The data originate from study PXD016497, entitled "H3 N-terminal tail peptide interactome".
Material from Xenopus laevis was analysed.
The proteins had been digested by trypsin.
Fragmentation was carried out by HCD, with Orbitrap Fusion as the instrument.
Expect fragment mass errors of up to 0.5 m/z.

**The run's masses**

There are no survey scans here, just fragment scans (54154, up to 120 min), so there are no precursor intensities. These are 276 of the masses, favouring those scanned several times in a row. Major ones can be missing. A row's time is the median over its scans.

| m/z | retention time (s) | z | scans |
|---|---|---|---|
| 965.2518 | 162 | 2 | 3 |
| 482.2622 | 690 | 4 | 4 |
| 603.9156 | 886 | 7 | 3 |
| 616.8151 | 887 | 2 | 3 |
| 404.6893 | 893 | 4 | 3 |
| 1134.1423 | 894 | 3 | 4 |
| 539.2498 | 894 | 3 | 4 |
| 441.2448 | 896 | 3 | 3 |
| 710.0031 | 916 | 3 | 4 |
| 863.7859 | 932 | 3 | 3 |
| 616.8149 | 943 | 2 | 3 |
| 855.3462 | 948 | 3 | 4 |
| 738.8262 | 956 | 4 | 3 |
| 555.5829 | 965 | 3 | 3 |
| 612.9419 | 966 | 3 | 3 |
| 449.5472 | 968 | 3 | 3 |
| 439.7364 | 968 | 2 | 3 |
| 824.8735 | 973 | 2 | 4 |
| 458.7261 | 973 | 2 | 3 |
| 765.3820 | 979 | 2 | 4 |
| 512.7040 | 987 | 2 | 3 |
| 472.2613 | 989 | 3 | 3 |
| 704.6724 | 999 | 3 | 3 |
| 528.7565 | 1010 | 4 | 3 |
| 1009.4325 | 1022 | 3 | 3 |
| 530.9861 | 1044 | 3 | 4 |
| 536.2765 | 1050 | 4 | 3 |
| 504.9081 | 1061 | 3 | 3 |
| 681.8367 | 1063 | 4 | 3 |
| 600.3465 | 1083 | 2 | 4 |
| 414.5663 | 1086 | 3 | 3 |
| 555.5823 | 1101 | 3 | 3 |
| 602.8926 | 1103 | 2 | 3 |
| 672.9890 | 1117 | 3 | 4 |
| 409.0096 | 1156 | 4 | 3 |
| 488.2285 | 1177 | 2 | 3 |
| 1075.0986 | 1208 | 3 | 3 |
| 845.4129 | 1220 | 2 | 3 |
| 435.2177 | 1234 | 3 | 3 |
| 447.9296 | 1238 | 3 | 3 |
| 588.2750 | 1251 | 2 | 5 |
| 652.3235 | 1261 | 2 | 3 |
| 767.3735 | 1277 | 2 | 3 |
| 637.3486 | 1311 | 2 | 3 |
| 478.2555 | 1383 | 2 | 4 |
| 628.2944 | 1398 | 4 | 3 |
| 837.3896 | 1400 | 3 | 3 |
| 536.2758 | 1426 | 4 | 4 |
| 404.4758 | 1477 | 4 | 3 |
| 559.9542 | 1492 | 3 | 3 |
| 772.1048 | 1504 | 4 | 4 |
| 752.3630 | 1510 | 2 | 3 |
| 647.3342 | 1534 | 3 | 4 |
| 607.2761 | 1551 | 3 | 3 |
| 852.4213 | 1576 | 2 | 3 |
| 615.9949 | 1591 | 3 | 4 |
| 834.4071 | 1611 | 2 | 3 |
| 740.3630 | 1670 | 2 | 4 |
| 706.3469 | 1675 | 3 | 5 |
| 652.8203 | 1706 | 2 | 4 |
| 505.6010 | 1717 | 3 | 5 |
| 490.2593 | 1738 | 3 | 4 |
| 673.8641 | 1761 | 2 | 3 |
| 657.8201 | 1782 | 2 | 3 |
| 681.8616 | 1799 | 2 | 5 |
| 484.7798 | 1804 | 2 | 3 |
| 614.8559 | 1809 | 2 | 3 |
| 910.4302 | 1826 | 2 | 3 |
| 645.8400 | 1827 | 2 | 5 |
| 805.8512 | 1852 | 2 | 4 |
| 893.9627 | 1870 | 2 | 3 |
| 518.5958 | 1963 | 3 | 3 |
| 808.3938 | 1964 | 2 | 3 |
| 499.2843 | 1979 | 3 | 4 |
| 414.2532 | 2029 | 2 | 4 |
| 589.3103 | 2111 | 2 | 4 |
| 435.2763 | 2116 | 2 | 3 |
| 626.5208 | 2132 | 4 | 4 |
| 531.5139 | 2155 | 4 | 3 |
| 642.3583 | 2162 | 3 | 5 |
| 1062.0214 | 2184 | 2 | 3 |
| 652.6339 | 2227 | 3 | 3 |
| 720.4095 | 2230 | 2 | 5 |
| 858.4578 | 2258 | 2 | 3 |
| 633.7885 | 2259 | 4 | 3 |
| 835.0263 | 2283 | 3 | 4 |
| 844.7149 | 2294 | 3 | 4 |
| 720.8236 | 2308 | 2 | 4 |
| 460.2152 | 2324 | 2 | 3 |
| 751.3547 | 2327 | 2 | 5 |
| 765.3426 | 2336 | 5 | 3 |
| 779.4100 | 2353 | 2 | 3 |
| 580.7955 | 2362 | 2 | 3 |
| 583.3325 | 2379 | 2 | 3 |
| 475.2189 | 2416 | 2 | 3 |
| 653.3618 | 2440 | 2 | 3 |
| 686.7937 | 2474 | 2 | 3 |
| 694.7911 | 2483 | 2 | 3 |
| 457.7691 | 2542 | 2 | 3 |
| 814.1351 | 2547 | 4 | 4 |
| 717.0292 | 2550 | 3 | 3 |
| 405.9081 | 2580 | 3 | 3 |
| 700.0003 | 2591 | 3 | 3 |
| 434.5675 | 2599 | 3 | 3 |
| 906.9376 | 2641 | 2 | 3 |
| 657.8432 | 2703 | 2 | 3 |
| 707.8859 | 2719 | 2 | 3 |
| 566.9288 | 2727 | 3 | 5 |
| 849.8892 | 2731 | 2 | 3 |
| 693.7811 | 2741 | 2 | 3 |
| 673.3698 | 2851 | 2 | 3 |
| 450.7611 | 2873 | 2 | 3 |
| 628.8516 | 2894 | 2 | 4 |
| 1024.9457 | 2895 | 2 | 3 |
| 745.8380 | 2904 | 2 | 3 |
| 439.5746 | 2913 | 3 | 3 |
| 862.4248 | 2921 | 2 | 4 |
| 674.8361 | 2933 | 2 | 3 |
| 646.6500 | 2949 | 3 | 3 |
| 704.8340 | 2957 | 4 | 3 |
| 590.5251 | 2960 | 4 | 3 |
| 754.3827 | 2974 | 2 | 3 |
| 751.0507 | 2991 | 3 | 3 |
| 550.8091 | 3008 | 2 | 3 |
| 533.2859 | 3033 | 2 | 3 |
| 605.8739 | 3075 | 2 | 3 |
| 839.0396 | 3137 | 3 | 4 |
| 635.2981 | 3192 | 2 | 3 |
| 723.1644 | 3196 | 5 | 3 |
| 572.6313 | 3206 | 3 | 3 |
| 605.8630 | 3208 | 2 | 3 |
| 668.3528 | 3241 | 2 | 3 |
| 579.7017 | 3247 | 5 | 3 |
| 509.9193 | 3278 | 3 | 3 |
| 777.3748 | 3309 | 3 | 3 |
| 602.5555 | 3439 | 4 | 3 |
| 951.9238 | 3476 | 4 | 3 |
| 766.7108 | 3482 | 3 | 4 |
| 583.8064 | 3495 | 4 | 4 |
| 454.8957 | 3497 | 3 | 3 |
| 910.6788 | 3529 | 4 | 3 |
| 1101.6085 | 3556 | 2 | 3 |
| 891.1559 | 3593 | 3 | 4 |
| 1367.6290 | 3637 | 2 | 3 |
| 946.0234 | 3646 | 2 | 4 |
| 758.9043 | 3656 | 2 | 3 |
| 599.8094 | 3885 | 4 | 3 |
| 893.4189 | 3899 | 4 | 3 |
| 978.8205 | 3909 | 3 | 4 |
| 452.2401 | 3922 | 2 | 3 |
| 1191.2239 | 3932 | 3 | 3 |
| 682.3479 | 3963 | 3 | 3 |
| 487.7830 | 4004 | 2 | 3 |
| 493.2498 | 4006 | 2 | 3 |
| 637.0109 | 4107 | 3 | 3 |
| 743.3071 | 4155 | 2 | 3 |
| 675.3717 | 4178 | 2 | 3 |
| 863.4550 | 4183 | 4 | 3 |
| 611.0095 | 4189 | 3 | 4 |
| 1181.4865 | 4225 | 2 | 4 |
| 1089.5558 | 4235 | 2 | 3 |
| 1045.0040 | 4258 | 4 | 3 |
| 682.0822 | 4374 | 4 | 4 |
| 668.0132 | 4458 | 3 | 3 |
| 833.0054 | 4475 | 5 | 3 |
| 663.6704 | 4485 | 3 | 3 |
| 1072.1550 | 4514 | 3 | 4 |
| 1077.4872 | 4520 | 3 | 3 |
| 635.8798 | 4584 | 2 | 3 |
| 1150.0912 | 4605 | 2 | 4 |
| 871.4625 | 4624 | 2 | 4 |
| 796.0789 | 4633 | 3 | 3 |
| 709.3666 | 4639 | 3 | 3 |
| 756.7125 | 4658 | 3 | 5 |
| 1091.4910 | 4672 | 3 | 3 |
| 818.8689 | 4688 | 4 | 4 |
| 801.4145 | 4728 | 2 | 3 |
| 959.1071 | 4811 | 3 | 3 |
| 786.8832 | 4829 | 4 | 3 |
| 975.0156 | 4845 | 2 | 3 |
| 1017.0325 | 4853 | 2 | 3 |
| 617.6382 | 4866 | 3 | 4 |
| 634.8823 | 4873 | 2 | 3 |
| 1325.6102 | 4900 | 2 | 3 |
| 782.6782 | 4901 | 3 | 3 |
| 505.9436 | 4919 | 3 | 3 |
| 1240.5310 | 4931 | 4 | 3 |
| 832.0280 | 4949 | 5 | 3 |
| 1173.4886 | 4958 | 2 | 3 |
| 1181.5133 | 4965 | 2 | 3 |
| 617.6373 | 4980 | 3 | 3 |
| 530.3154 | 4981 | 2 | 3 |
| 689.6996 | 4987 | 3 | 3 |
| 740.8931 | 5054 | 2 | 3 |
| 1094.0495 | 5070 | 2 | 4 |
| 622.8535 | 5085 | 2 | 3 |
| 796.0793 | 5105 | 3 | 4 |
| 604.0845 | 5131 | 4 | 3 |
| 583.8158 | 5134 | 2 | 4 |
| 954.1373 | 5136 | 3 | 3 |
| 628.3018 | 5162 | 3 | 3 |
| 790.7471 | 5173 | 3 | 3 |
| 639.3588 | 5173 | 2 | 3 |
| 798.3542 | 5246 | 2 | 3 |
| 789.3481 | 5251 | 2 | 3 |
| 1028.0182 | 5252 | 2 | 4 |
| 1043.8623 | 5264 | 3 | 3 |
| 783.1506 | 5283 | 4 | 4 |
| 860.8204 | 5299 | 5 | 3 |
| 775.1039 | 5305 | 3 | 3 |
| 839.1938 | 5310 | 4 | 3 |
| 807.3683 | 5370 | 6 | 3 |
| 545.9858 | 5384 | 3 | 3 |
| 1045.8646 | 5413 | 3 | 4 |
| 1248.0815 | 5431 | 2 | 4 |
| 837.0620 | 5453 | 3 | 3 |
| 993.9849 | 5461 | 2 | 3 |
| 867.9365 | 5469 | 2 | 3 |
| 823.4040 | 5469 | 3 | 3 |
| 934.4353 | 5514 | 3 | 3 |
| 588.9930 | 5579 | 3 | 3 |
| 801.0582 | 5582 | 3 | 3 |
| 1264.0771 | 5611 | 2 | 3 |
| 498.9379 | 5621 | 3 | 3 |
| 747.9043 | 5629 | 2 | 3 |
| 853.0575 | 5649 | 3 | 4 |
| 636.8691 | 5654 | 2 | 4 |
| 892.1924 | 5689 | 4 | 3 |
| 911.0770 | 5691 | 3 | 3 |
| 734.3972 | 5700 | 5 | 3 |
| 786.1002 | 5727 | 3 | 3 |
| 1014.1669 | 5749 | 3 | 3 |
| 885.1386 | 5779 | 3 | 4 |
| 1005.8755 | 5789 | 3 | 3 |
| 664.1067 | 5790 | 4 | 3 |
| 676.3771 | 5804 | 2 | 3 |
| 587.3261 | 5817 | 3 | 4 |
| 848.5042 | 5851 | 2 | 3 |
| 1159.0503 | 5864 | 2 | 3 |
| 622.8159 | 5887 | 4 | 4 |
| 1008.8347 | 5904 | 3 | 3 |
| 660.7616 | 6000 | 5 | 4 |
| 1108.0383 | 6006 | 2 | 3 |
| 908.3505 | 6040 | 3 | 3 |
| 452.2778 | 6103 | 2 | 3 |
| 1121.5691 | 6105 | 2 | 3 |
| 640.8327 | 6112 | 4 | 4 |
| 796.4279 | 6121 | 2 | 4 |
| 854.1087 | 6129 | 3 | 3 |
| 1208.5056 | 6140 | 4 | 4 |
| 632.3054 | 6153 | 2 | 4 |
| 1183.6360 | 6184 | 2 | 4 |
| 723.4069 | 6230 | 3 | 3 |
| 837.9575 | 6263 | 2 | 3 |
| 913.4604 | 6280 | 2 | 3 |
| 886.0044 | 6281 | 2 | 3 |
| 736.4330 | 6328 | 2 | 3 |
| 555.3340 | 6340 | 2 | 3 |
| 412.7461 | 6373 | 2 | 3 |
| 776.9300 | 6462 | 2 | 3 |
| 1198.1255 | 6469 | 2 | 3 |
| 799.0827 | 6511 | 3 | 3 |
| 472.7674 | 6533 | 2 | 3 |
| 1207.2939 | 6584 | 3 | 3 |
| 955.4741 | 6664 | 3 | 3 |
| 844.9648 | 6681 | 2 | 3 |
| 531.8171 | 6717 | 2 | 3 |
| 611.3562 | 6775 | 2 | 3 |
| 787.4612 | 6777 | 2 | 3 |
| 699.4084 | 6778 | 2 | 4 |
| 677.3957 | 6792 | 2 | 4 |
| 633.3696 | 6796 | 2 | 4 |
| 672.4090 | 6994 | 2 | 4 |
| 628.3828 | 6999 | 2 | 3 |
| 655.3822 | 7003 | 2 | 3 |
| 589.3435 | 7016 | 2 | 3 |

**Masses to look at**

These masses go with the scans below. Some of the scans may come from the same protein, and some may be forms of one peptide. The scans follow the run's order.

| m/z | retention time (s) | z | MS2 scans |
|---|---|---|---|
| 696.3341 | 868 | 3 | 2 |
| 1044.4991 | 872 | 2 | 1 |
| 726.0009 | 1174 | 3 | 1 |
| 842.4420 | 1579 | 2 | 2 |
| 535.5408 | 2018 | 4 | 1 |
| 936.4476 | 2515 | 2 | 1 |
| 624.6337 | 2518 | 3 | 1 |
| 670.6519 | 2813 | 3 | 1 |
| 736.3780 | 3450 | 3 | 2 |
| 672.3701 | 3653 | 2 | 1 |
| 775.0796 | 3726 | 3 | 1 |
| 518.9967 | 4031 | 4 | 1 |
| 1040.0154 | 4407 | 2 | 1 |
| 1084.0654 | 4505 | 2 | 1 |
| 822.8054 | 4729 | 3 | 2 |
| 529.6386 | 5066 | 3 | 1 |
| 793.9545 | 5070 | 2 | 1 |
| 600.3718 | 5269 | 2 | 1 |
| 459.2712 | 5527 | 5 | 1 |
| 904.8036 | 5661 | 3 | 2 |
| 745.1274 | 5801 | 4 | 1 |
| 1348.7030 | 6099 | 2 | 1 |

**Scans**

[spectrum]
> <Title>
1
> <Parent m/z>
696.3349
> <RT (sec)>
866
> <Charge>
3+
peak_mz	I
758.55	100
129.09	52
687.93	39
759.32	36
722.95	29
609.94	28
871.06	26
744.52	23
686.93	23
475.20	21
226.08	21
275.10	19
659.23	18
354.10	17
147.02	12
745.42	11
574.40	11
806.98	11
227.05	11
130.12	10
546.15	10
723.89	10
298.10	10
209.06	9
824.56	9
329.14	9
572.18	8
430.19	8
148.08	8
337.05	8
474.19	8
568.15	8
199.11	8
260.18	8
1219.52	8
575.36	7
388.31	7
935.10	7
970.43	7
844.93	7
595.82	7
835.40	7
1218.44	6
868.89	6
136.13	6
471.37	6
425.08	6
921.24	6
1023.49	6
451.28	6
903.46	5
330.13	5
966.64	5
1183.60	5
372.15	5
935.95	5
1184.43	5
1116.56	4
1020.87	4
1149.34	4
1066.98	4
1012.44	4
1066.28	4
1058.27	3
Suggested sequence: KGEDHGRQPAAAPEAPQQAE [0.90]
Source protein: T-complex protein 1 subunit gamma (cct3, P50143)
Explained peaks:
298.10,b3-NH3
329.14,y3-H2O
430.19,b4
475.20,y4
572.18,y5
574.40,b11++
609.94,b12++
722.95,b14++
758.55,b15++
806.98,b16++
871.06,b17++
935.10,b18++
970.43,b19++
1218.44,b12

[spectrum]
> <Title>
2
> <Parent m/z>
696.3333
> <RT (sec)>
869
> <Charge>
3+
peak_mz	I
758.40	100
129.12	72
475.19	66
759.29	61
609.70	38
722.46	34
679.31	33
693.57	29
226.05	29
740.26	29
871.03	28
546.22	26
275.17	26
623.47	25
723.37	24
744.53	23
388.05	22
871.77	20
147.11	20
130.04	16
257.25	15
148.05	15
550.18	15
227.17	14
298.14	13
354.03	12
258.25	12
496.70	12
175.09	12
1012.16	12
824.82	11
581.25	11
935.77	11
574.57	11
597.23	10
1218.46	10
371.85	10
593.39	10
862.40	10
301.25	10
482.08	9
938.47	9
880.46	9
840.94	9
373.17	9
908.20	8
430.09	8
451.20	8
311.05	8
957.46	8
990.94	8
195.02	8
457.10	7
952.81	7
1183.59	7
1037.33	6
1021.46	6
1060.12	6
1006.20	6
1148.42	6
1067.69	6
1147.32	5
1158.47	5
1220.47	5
The same precursor as scan 1 and at about the same time. Recurring here: scan 1's b4, b11++, b12, b12++, b14++, b15++, b17++ and y4.
Suggested sequence: KGEDHGRQPAAAPEAPQQAE [0.90]
Source protein: T-complex protein 1 subunit gamma (cct3, P50143)
Explained peaks:
298.14,b3-NH3
430.09,b4
457.10,y4-H2O
475.19,y4
550.18,b5-NH3
574.57,b11++
581.25,b17+++ or y12-H2O++
609.70,b12++
722.46,b14++
758.40,b15++
871.03,b17++
880.46,a8
1147.32,b11
1218.46,b12

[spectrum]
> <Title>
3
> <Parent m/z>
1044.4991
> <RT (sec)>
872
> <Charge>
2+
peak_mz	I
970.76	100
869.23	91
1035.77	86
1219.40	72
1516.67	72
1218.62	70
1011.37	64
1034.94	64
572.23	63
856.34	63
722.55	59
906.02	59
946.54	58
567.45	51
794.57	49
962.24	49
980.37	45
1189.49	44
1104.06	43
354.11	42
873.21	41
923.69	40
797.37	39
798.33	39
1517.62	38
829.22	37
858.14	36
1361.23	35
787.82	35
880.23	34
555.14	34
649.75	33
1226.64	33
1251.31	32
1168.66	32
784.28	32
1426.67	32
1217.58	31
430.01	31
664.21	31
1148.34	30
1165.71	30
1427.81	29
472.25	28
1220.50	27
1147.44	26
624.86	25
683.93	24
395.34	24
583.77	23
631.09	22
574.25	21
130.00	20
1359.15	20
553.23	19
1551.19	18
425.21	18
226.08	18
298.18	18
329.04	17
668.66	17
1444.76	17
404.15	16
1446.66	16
Suggested sequence: KGEDHGRQPAAAPEAPQQAE selected as M+1 [0.85]
Source protein: T-complex protein 1 subunit gamma (cct3, P50143)
Explained peaks:
130.00,y1-H2O
298.18,b3-NH3
329.04,y3-H2O
430.01,b4
567.45,b5
572.23,y5
574.25,b11++
869.23,y8
1011.37,y10
1034.94,p-H2O++
1035.77,p-NH3++
1147.44,b11
1218.62,b12
1426.67,b14-H2O
1427.81,b14-H2O isotope
1444.76,b14
1446.66,y14-NH3

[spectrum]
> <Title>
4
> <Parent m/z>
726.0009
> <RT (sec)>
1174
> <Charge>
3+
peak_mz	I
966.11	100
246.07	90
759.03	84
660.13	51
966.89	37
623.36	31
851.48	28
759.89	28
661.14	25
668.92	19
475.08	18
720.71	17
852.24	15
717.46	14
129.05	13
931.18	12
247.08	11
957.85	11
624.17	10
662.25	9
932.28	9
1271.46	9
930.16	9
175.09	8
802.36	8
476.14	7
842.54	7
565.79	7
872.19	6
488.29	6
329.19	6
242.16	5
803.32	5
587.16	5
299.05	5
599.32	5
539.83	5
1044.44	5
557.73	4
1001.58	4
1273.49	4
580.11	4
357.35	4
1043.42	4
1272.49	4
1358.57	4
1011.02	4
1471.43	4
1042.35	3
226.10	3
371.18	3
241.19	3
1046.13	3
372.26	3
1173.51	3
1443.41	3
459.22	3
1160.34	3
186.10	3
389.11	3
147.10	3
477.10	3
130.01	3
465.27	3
Suggested sequence: GDRSEDTRVNDEIVDNDAR [0.99]
Source protein: Annexin (XELAEV_18010117mg, A0A974DTL0)
Explained peaks:
175.09,y1
246.07,y2
329.19,b3
475.08,y4
476.14,y4 isotope
565.79,b10++
623.36,b11++
660.13,b6
661.14,b6 isotope
668.92,y17+++
759.03,y13++
802.36,y7
851.48,b15++
931.18,y8
932.28,y8 isotope
966.11,b17++
1001.58,b18++
1160.34,y10

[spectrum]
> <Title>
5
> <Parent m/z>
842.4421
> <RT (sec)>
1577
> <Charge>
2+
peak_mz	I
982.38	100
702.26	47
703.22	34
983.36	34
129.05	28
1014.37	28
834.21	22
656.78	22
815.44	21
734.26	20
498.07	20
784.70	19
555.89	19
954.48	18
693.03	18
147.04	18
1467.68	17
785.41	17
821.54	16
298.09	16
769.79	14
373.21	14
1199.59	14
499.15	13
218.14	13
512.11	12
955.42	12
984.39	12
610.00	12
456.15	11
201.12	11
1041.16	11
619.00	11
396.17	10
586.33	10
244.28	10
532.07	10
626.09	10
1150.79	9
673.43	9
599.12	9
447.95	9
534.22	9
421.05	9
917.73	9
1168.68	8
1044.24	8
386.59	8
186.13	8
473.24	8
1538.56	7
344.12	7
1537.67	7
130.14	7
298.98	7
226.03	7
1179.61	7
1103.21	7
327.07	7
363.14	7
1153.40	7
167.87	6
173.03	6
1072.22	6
Suggested sequence: DGRGAGQNIIPASTGAAK [0.99]
Source protein: Glyceraldehyde-3-phosphate dehydrogenase (gapdh, P51469)
Explained peaks:
129.05,y1-H2O
147.04,y1
173.03,b2
201.12,y2-NH3
218.14,y2
534.22,y6
702.26,y8
785.41,y17++
815.44,y9
954.48,a10
982.38,b10
983.36,b10 isotope
1537.67,b17
1538.56,b17 isotope

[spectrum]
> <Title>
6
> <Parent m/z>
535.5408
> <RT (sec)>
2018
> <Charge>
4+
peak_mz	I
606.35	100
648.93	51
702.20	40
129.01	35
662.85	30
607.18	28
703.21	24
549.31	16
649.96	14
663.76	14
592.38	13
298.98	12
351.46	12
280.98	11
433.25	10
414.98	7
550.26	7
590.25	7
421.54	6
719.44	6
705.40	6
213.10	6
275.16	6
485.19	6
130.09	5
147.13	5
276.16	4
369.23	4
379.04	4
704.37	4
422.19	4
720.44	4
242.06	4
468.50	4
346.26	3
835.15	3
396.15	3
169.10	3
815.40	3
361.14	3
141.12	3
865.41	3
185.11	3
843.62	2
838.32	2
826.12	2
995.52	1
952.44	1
Against scan 5, the neutral mass is about 455.26 Da heavier. Recurring here: that scan's y1, y8 and y9.
Suggested sequence: LWRDGRGAGQNIIPASTGAAK [0.90]
Source protein: Glyceraldehyde-3-phosphate dehydrogenase (gapdh, P51469)
Explained peaks:
129.01,y1-H2O
147.13,y1
346.26,y4
549.31,b10++
606.35,b11++
662.85,b12++
702.20,y8
703.21,y8 isotope
719.44,b13++
815.40,y9

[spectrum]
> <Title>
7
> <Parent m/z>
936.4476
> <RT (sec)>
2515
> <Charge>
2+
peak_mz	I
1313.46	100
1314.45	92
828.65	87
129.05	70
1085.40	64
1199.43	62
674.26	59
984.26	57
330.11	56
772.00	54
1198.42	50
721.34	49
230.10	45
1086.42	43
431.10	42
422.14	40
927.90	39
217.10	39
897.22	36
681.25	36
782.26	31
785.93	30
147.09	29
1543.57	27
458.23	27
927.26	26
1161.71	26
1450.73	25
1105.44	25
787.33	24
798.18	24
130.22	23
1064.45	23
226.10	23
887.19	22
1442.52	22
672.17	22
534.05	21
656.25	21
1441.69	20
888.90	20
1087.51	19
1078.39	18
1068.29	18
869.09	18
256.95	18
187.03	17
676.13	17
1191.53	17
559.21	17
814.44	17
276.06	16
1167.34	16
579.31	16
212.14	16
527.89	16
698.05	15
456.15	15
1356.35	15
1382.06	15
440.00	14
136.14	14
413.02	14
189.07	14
Suggested sequence: SELTKDLTSDTSGDFQK [0.99]
Source protein: Annexin (XELAEV_18010117mg, A0A974DTL0)
Explained peaks:
129.05,y1-H2O
147.09,y1
189.07,a2
217.10,b2
330.11,b3
413.02,b4-H2O
422.14,y3
431.10,b4
559.21,b5
656.25,b6-H2O
674.26,b6
681.25,y6
721.34,y13++
772.00,y14++
782.26,y7
787.33,b7
828.65,y15++
897.22,y8
927.90,p-H2O++
984.26,y9
1068.29,y10-NH3
1085.40,y10
1086.42,y10 isotope
1191.53,b11
1198.42,y11
1313.46,y12
1314.45,y12 isotope
1441.69,y13
1442.52,y13 isotope

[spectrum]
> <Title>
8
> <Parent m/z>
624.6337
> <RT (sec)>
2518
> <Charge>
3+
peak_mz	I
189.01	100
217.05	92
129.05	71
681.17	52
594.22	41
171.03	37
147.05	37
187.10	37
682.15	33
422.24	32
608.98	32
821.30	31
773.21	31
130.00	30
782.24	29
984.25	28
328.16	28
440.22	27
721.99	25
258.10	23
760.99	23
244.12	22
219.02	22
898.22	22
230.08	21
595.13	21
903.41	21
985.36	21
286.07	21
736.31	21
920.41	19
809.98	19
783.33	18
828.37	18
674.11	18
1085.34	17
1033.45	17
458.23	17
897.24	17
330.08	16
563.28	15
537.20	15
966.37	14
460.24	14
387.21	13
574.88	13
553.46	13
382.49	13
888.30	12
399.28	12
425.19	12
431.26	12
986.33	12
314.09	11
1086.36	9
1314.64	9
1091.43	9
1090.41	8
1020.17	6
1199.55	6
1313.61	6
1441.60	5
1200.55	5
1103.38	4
Same neutral mass as scan 7, at another charge and at about the same time. The peaks in common include that scan's y6, y7, y8, y9, y10, y12, y13 and y15++.
Suggested sequence: SELTKDLTSDTSGDFQK [0.99]
Source protein: Annexin (XELAEV_18010117mg, A0A974DTL0)
Explained peaks:
129.05,y1-H2O
147.05,y1
189.01,a2
217.05,b2
258.10,y2-NH3
330.08,b3
422.24,y3
431.26,b4
440.22,y8-H2O++
537.20,y4
594.22,y5
595.13,y5 isotope
674.11,b6
681.17,y6
782.24,y7
783.33,y7 isotope
828.37,y15++
888.30,b8
897.24,y8
966.37,y9-H2O
984.25,y9
985.36,y9 isotope
1085.34,y10
1086.36,y10 isotope
1090.41,b10
1313.61,y12
1441.60,y13

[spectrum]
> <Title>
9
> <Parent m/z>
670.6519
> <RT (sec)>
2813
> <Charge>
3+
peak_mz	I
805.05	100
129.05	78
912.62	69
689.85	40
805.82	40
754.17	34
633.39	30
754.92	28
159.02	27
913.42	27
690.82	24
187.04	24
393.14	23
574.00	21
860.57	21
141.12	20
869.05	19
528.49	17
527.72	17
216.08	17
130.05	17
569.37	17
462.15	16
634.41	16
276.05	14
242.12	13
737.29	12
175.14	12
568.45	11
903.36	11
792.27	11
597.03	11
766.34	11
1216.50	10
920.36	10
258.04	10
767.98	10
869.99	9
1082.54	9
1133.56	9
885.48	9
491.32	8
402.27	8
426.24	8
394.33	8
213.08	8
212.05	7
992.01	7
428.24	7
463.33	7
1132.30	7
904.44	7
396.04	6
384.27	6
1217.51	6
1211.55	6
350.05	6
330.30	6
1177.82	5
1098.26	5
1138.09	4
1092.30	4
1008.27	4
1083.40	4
Suggested sequence: GESQTEIEITREEDFAR [0.99]
Source protein: T-complex protein 1 subunit gamma (cct3, P50143)
Explained peaks:
159.02,a2
175.14,y1
187.04,b2
393.14,y3
394.33,y3 isotope
402.27,b4
491.32,y4-NH3
633.39,y10++
689.85,y11++
754.17,y12++
766.34,y6
805.05,y13++
869.05,y14++
912.62,y15++

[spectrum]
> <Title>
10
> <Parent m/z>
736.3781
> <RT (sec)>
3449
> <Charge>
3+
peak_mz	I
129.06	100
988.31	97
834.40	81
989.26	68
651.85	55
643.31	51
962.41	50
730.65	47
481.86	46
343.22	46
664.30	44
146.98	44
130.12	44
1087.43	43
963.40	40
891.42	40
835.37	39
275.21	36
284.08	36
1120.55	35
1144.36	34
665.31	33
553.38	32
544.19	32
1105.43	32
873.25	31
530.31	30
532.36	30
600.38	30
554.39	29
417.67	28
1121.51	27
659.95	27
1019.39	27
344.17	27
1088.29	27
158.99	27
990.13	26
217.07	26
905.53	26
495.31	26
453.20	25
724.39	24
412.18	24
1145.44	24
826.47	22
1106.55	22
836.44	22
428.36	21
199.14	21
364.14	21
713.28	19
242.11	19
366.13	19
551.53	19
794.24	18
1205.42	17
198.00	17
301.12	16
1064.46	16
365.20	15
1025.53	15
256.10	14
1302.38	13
Suggested sequence: TDELREEDVGTGAGLFEIKK [0.99]
Source protein: T-complex protein 1 subunit gamma (cct3, P50143)
Explained peaks:
129.06,y1-H2O
146.98,y1
217.07,b2
275.21,y2
417.67,y7++
453.20,y8++
481.86,y9++
532.36,y10++
544.19,b9++
651.85,b12++
664.30,y5
730.65,p-H2O+++
834.40,y7
835.37,y7 isotope
873.25,b7
905.53,y8
962.41,y9
988.31,b8
989.26,b8 isotope
1087.43,b9
1088.29,b9 isotope
1120.55,y11
1121.51,y11 isotope
1144.36,b10
1145.44,b10 isotope
1302.38,b12

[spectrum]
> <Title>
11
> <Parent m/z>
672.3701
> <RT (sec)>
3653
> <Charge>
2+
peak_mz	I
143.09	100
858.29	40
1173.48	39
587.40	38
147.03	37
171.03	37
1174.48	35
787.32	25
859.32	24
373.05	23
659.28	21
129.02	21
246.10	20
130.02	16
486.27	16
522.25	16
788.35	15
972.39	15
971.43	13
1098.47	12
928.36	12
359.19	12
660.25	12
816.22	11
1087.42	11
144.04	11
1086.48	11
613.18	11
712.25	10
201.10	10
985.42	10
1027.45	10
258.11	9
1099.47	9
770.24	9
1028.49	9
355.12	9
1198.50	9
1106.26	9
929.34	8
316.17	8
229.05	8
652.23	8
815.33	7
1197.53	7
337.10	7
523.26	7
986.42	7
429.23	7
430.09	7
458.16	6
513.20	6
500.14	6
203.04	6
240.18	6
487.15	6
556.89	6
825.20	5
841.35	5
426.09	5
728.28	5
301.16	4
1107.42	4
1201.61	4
Suggested sequence: GISDLAQHYLVK [0.99]
Source protein: T-complex protein 1 subunit gamma (cct3, P50143)
Explained peaks:
129.02,y1-H2O
143.09,a2
147.03,y1
171.03,b2
229.05,y2-NH3
240.18,b3-H2O
246.10,y2
258.11,b3
355.12,b4-H2O
359.19,y3
373.05,b4
458.16,a5
486.27,b5
487.15,b5 isotope
522.25,y4
523.26,y4 isotope
587.40,y10++
659.28,y5
660.25,y5 isotope
770.24,y6-NH3
787.32,y6
788.35,y6 isotope
841.35,y7-NH3
858.29,y7
859.32,y7 isotope
971.43,y8
985.42,b9
986.42,b9 isotope
1086.48,y9
1098.47,b10
1099.47,b10 isotope
1173.48,y10
1174.48,y10 isotope
1197.53,b11

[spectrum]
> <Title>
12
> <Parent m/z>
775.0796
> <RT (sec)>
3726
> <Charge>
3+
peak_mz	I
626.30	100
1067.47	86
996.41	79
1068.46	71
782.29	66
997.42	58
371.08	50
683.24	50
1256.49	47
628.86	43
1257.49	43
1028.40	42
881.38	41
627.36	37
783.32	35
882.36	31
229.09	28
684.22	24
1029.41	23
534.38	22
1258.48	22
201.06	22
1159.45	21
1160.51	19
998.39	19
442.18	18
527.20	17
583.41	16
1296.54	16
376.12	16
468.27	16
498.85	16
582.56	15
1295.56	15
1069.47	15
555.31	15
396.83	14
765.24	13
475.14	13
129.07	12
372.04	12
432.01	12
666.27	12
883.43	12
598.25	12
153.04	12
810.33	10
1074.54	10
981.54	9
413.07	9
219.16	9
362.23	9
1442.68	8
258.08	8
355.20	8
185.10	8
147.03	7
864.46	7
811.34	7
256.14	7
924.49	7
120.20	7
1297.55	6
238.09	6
Suggested sequence: RVVISAPSADAPMFVVGVNHEK [0.99]
Source protein: Glyceraldehyde-3-phosphate dehydrogenase (gapdh, P51469)
Explained peaks:
147.03,y1
238.09,b2-H2O
256.14,b2
258.08,y2-H2O
355.20,b3
362.23,b7++
413.07,y3
468.27,b4
498.85,b10++
527.20,y4 or a5
534.38,b11++ or y15+++
555.31,b5
582.56,b12++
598.25,a6
626.30,b6 or y5
628.86,y11++
666.27,y6-NH3
683.24,y6
684.22,y6 isotope
765.24,y7-NH3
782.29,y7
783.32,y7 isotope
810.33,b8
881.38,y8 or b9
996.41,b10
997.42,b10 isotope
1028.40,y9
1029.41,y9 isotope
1067.47,b11
1068.46,b11 isotope
1159.45,y10
1160.51,y10 isotope
1256.49,y11
1257.49,y11 isotope
1295.56,b13
1442.68,y13 or b14

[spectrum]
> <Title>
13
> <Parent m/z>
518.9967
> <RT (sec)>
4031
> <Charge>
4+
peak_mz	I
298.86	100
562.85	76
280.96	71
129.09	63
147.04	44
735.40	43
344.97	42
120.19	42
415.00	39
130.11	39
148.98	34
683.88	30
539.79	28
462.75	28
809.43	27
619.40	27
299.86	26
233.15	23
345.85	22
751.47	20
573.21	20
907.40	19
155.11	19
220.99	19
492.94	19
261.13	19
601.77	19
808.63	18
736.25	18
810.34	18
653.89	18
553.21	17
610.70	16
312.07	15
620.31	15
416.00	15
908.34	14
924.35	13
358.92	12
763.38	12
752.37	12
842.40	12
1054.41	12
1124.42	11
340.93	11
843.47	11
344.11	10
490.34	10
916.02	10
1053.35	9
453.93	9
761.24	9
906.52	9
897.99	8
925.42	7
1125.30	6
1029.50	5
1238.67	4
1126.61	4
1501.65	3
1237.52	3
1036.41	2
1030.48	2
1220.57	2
Suggested sequence: MRGSHQLPGDSATNNM[Oxidation]VNK [0.90]
Source protein: phosphatidylinositol-3,4,5-trisphosphate 5-phosphatase (XELAEV_18027848mg, A0A974HK58)
Explained peaks:
129.09,y1-H2O
147.04,y1
261.13,y2
344.97,b3
610.70,b12-NH3++ or b12-H2O++
619.40,b12++
735.40,y6
736.25,y6 isotope
897.99,b17-H2O++
907.40,y8 or b8
1220.57,b12-NH3
1237.52,b12

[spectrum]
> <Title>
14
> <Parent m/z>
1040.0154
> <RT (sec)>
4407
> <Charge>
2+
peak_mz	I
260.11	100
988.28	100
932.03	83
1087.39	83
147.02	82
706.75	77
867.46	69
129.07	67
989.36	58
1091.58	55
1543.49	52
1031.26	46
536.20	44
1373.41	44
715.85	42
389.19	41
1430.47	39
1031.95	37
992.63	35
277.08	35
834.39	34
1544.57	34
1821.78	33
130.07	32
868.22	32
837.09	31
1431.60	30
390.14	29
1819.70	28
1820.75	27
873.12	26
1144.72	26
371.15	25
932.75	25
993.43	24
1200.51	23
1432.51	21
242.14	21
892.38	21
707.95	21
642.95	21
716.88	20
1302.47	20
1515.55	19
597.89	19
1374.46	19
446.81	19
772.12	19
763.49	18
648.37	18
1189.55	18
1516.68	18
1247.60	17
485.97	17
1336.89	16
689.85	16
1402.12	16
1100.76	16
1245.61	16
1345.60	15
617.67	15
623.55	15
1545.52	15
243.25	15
Relative to scan 10, the neutral mass is about 128.10 Da lighter. Shared peaks include scan 10's b7, b8, b9, b12 and y1. Shifted by that mass: scan 10's y5 to 536.20 (y4 here), y9 to 834.39 (y8 here), y11 to 992.63 (y10 here).
Suggested sequence: TDELREEDVGTGAGLFEIK [0.99]
Source protein: T-complex protein 1 subunit gamma (cct3, P50143)
Explained peaks:
129.07,y1-H2O
147.02,y1
242.14,y2-H2O
260.11,y2
371.15,y3-H2O
389.19,y3
536.20,y4
715.85,b14++
834.39,y8
867.46,y16++
873.12,b7
932.03,y17++
988.28,b8
989.36,b8 isotope
992.63,y10
993.43,y10 isotope
1031.26,p-H2O++
1031.95,p-NH3++
1087.39,b9
1091.58,y11
1189.55,y12-NH3
1245.61,b11
1302.47,b12
1345.60,a13
1373.41,b13
1374.46,b13 isotope
1430.47,b14
1431.60,b14 isotope
1515.55,a15
1543.49,b15
1544.57,b15 isotope
1819.70,b17
1820.75,b17 isotope

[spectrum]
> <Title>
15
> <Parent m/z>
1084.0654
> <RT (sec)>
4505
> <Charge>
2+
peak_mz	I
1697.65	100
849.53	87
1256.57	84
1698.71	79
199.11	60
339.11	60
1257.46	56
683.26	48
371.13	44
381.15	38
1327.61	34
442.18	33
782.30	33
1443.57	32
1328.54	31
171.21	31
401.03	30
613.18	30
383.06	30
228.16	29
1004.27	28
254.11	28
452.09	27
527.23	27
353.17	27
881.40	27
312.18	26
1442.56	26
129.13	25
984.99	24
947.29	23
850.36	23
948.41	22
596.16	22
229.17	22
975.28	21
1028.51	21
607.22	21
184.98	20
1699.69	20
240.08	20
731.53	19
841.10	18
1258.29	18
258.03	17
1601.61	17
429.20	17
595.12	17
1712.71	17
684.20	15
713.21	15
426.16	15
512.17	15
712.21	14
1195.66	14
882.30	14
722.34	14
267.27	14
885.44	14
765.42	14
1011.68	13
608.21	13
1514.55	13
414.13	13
Compared with scan 12, the neutral mass is about 156.10 Da lighter. The peaks in common include scan 12's y6, y7, y9 and y11. Shifted by that mass: that scan's b3 to 199.11 (b2 here), b4 to 312.18 (b3 here).
Suggested sequence: VVISAPSADAPMFVVGVNHEK [0.99]
Source protein: Glyceraldehyde-3-phosphate dehydrogenase (gapdh, P51469)
Explained peaks:
129.13,y1-H2O
171.21,a2
199.11,b2
258.03,y2-H2O
312.18,b3
381.15,b4-H2O
452.09,b5-H2O
527.23,y4
683.26,y6
684.20,y6 isotope
722.34,y13++
765.42,y7-NH3
782.30,y7
849.53,y16++
881.40,y8
882.30,y8 isotope
984.99,y19++
1028.51,y9
1256.57,y11
1257.46,y11 isotope
1327.61,y12
1328.54,y12 isotope
1442.56,y13
1697.65,y16
1698.71,y16 isotope

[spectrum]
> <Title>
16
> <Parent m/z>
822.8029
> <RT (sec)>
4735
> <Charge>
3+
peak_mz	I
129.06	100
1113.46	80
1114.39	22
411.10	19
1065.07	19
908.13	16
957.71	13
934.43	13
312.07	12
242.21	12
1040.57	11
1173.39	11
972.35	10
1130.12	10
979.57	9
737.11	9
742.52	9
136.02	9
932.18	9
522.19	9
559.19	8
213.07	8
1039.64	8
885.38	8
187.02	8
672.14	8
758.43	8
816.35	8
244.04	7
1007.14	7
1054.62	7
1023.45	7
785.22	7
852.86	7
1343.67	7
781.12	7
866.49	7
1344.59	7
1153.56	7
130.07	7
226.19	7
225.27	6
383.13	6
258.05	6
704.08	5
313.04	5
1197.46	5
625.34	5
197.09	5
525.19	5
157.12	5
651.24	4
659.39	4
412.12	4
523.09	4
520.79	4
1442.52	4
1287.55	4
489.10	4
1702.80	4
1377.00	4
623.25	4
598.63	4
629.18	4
Relative to scan 11, this peptide measures about 1122.66 Da heavier. Recurring here: scan 11's y4, y5 and y10.
Suggested sequence: LKPDVVITEKGISDLAQHYLVK [0.99]
Source protein: T-complex protein 1 subunit gamma (cct3, P50143)
Explained peaks:
129.06,y1-H2O
136.02,Imm-Y
242.21,b2
383.13,b7++
522.19,y4
525.19,a5
659.39,y5
742.52,y20+++
785.22,y21+++
866.49,b8
908.13,y16++
957.71,y17++
1007.14,y18++
1054.62,b19++
1065.07,y19++
1113.46,y20++
1173.39,y10
1343.67,y12
1344.59,y12 isotope

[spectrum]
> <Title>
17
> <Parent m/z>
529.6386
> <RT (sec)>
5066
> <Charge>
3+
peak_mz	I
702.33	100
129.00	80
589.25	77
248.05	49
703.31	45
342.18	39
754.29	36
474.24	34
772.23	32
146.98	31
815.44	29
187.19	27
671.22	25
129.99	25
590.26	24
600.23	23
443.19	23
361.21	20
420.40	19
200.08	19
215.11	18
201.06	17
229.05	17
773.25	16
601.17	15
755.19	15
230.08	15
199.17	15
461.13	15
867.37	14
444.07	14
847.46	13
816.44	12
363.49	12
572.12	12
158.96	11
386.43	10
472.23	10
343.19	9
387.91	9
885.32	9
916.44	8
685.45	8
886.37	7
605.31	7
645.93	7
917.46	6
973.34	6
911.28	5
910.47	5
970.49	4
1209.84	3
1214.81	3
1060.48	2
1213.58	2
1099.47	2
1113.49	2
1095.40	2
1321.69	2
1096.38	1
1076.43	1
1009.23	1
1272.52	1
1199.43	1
Suggested sequence: AKGVDEATIIDILTK [0.99]
Source protein: Annexin (XELAEV_18010117mg, A0A974DTL0)
Explained peaks:
129.00,y1-H2O or b3++
146.98,y1
200.08,b2
229.05,a3
248.05,y2
361.21,y3
386.43,b8++
443.19,b9++ or a5
474.24,y4
589.25,y5
590.26,y5 isotope
600.23,b6
671.22,b7
702.33,y6
703.31,y6 isotope
754.29,b8-H2O
755.19,b8-H2O isotope
772.23,b8
773.25,b8 isotope
815.44,y7
816.44,y7 isotope
867.37,b9-H2O
885.32,b9
916.44,y8
917.46,y8 isotope
1099.47,y10-NH3
1113.49,b11
1213.58,y11-H2O
1321.69,b13-H2O

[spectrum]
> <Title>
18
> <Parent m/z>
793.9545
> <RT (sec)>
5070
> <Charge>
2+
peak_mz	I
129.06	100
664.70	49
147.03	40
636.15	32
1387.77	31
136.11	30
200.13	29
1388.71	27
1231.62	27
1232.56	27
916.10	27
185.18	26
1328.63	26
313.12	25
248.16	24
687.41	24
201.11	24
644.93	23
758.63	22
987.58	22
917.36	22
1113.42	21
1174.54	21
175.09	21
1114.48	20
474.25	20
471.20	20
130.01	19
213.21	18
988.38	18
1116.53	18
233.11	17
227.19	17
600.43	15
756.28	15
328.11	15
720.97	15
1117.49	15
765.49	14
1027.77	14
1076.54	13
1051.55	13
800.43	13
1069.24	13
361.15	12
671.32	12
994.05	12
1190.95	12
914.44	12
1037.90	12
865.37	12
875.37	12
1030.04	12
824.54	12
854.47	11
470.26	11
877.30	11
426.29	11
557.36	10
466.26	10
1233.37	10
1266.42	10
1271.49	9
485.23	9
Same neutral mass as scan 17, at another charge and at about the same time. The peaks in common include that scan's b2, b7, b11, y1, y2, y3 and y4.
Suggested sequence: AKGVDEATIIDILTK [0.99]
Source protein: Annexin (XELAEV_18010117mg, A0A974DTL0)
Explained peaks:
129.06,y1-H2O
147.03,y1
200.13,b2
248.16,y2
328.11,a4
361.15,y3
471.20,b5
474.25,y4
557.36,b11++
671.32,b7
720.97,b14++
758.63,y14++
987.58,y9
1113.42,b11
1116.53,y10
1117.49,y10 isotope
1231.62,y11
1387.77,y13
1388.71,y13 isotope

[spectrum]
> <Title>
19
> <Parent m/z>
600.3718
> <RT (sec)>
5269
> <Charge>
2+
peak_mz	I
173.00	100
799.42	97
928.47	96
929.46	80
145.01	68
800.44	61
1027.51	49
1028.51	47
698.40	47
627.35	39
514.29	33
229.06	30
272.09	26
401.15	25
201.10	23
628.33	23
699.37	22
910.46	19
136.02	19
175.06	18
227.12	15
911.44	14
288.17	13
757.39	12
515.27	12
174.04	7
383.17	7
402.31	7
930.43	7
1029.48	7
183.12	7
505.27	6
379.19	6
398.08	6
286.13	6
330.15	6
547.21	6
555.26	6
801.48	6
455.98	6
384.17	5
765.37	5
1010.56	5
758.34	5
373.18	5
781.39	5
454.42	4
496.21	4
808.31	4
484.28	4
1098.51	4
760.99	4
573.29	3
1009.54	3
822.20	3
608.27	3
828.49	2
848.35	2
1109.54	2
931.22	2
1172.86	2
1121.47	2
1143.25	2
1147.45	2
Suggested sequence: TAVETAILLLR [0.99]
Source protein: T-complex protein 1 subunit gamma (cct3, P50143)
Explained peaks:
145.01,a2
173.00,b2
175.06,y1
272.09,b3
288.17,y2
373.18,a4
401.15,b4 or y3
484.28,b5-H2O
496.21,y4-H2O
514.29,y4
515.27,y4 isotope
555.26,b6-H2O
573.29,b6
627.35,y5
698.40,y6
699.37,y6 isotope
799.42,y7
800.44,y7 isotope
910.46,y8-H2O
928.47,y8
1009.54,y9-H2O
1010.56,y9-NH3
1027.51,y9
1098.51,y10

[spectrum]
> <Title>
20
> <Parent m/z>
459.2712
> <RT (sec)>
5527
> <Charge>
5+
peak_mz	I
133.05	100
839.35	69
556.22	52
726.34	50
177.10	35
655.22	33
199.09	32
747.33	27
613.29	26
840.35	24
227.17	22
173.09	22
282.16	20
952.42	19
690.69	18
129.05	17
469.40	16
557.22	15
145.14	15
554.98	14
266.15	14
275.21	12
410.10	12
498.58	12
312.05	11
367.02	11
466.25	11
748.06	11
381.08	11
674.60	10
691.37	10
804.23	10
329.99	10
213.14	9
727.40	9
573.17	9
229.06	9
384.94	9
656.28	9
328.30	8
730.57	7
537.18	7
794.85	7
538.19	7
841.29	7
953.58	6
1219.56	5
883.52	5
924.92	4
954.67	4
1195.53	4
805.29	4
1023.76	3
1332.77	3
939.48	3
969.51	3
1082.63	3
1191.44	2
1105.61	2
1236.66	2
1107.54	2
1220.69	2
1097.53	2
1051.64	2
Suggested sequence: TAVETAILLLRIDDIVSGHKK [0.99]
Source protein: T-complex protein 1 subunit gamma (cct3, P50143)
Explained peaks:
129.05,y1-H2O
145.14,a2
173.09,b2
275.21,y2
328.30,y6++
384.94,y7++
469.40,y4
556.22,y5 or y10++
573.17,b6
655.22,y6
656.28,y6 isotope
674.60,y18+++
691.37,y12++
747.33,y13++
804.23,y14++
883.52,y8

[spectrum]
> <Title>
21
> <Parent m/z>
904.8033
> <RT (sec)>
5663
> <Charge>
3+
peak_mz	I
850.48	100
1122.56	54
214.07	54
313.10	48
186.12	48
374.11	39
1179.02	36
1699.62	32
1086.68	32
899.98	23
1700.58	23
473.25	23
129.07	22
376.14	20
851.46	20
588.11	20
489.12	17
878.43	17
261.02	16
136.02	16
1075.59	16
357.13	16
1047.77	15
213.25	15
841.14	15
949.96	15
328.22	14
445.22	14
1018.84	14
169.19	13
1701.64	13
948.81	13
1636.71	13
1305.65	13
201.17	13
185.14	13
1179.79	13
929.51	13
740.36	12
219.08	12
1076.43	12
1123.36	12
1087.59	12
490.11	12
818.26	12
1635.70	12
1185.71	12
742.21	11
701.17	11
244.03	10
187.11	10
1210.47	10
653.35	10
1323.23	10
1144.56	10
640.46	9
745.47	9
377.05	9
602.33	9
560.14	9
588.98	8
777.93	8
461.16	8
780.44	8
Suggested sequence: NVVIDPYLVPGGGASEM[Oxidation]SVAHILTEK [0.90]
Source protein: T-complex protein 1 subunit gamma (cct3, P50143)
Explained peaks:
129.07,y1-H2O
136.02,Imm-Y
186.12,a2
214.07,b2
313.10,b3
473.25,y4-NH3
740.36,y6
850.48,y17++
899.98,y18++
1086.68,y21++
1144.56,y10
1699.62,y17
1700.58,y17 isotope

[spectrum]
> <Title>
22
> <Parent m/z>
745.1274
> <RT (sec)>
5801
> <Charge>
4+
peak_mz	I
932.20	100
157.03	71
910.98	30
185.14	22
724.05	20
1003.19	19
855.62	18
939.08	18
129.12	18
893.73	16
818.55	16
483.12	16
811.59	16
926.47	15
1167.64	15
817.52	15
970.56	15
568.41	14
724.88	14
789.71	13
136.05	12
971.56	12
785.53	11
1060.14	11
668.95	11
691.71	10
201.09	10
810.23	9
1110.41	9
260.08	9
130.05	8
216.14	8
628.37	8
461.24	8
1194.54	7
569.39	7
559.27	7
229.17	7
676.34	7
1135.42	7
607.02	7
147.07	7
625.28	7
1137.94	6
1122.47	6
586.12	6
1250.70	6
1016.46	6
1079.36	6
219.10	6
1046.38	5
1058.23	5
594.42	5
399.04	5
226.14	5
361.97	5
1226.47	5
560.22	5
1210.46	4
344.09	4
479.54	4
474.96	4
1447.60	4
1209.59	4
Suggested sequence: ALDDMVNTLKEISTPVDTNDRELM[Oxidation]LK [0.99]
Source protein: T-complex protein 1 subunit gamma (cct3, P50143)
Explained peaks:
129.12,y1-H2O
147.07,y1
157.03,a2
185.14,b2
260.08,y2
568.41,y9++
724.05,y12++
811.59,y21+++
855.62,b16-H2O++
893.73,y23+++
932.20,y24+++
939.08,y16++
1003.19,y17++
1016.46,y8-H2O
1110.41,y19++
1135.42,y9
1250.70,y10

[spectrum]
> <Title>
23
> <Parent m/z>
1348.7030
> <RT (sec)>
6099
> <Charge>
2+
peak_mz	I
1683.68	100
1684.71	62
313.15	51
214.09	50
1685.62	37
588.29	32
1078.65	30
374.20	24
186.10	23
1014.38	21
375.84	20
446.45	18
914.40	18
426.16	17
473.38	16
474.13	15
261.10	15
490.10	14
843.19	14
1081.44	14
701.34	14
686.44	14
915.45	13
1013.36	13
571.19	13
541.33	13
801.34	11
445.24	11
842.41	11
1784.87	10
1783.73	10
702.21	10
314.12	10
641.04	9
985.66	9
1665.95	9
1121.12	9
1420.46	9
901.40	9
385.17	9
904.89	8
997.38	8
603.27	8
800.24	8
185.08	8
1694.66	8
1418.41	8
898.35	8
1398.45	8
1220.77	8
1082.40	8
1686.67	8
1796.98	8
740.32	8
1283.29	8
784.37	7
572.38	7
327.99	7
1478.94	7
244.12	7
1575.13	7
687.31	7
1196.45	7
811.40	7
Relative to scan 21, the neutral mass is about 16.00 Da lighter. Shared peaks include that scan's b2, b3 and y6. Moved by the same mass, divided by the ion's charge: that scan's y17 to 1683.68, y17++ to 842.41, y21++ to 1078.65.
Suggested sequence: NVVIDPYLVPGGGASEMSVAHILTEK [0.90]
Source protein: T-complex protein 1 subunit gamma (cct3, P50143)
Explained peaks:
186.10,a2
214.09,b2
313.15,b3
426.16,b4
490.10,y4
541.33,b5
603.27,y5
740.32,y6
784.37,b7-NH3
801.34,b7
811.40,y7
842.41,y17++
914.40,b8
985.66,a9
997.38,y9
1013.36,b9
1078.65,y21++
1196.45,a12
1398.45,y13-NH3
1683.68,y17
1684.71,y17 isotope

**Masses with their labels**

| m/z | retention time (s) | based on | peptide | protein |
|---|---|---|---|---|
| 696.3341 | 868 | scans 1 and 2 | KGEDHGRQPAAAPEAPQQAE | cct3 |
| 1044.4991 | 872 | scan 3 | KGEDHGRQPAAAPEAPQQAE selected as M+1 | cct3 |
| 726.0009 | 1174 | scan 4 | GDRSEDTRVNDEIVDNDAR | Annexin (A0A974DTL0) |
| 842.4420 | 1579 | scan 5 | DGRGAGQNIIPASTGAAK | gapdh |
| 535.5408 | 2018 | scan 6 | LWRDGRGAGQNIIPASTGAAK | gapdh |
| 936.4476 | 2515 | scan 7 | SELTKDLTSDTSGDFQK | Annexin (A0A974DTL0) |
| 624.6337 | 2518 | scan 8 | SELTKDLTSDTSGDFQK | Annexin (A0A974DTL0) |
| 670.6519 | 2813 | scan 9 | GESQTEIEITREEDFAR | cct3 |
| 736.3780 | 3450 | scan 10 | TDELREEDVGTGAGLFEIKK | cct3 |
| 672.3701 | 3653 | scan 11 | GISDLAQHYLVK | cct3 |
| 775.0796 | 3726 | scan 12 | RVVISAPSADAPMFVVGVNHEK | gapdh |
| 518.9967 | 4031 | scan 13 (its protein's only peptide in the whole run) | MRGSHQLPGDSATNNM[Oxidation]VNK | phosphatidylinositol-3,4,5-trisphosphate 5-phosphatase (A0A974HK58) (rests on one peptide) |
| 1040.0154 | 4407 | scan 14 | TDELREEDVGTGAGLFEIK | cct3 |
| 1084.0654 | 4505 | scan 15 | VVISAPSADAPMFVVGVNHEK | gapdh |
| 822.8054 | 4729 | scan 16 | LKPDVVITEKGISDLAQHYLVK | cct3 |
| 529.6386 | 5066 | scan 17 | AKGVDEATIIDILTK | Annexin (A0A974DTL0) |
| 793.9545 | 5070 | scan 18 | AKGVDEATIIDILTK | Annexin (A0A974DTL0) |
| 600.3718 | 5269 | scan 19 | TAVETAILLLR | cct3 |
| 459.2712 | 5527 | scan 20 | TAVETAILLLRIDDIVSGHKK | cct3 |
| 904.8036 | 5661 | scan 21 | NVVIDPYLVPGGGASEM[Oxidation]SVAHILTEK | cct3 |
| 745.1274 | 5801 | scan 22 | ALDDMVNTLKEISTPVDTNDRELM[Oxidation]LK | cct3 |
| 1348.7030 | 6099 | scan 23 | NVVIDPYLVPGGGASEMSVAHILTEK | cct3 |

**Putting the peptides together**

- Scans 1, 2, 3, 9, 10, 11, 14, 16, 19, 20, 21, 22 and 23: 10 peptides of T-complex protein 1 subunit gamma (cct3, P50143). These scans cover residues 128-153, 249-265, 284-305, 334-353, 399-424 and 507-547 of its 547 residues.
- Scans 4, 7, 8, 17 and 18: 3 peptides of Annexin (XELAEV_18010117mg, A0A974DTL0). These scans cover residues 49-63, 154-170 and 178-196 of its 338 residues.
- Scans 5, 6, 12 and 15: 4 peptides of Glyceraldehyde-3-phosphate dehydrogenase (gapdh, P51469). These scans cover residues 116-137 and 193-213 of its 333 residues.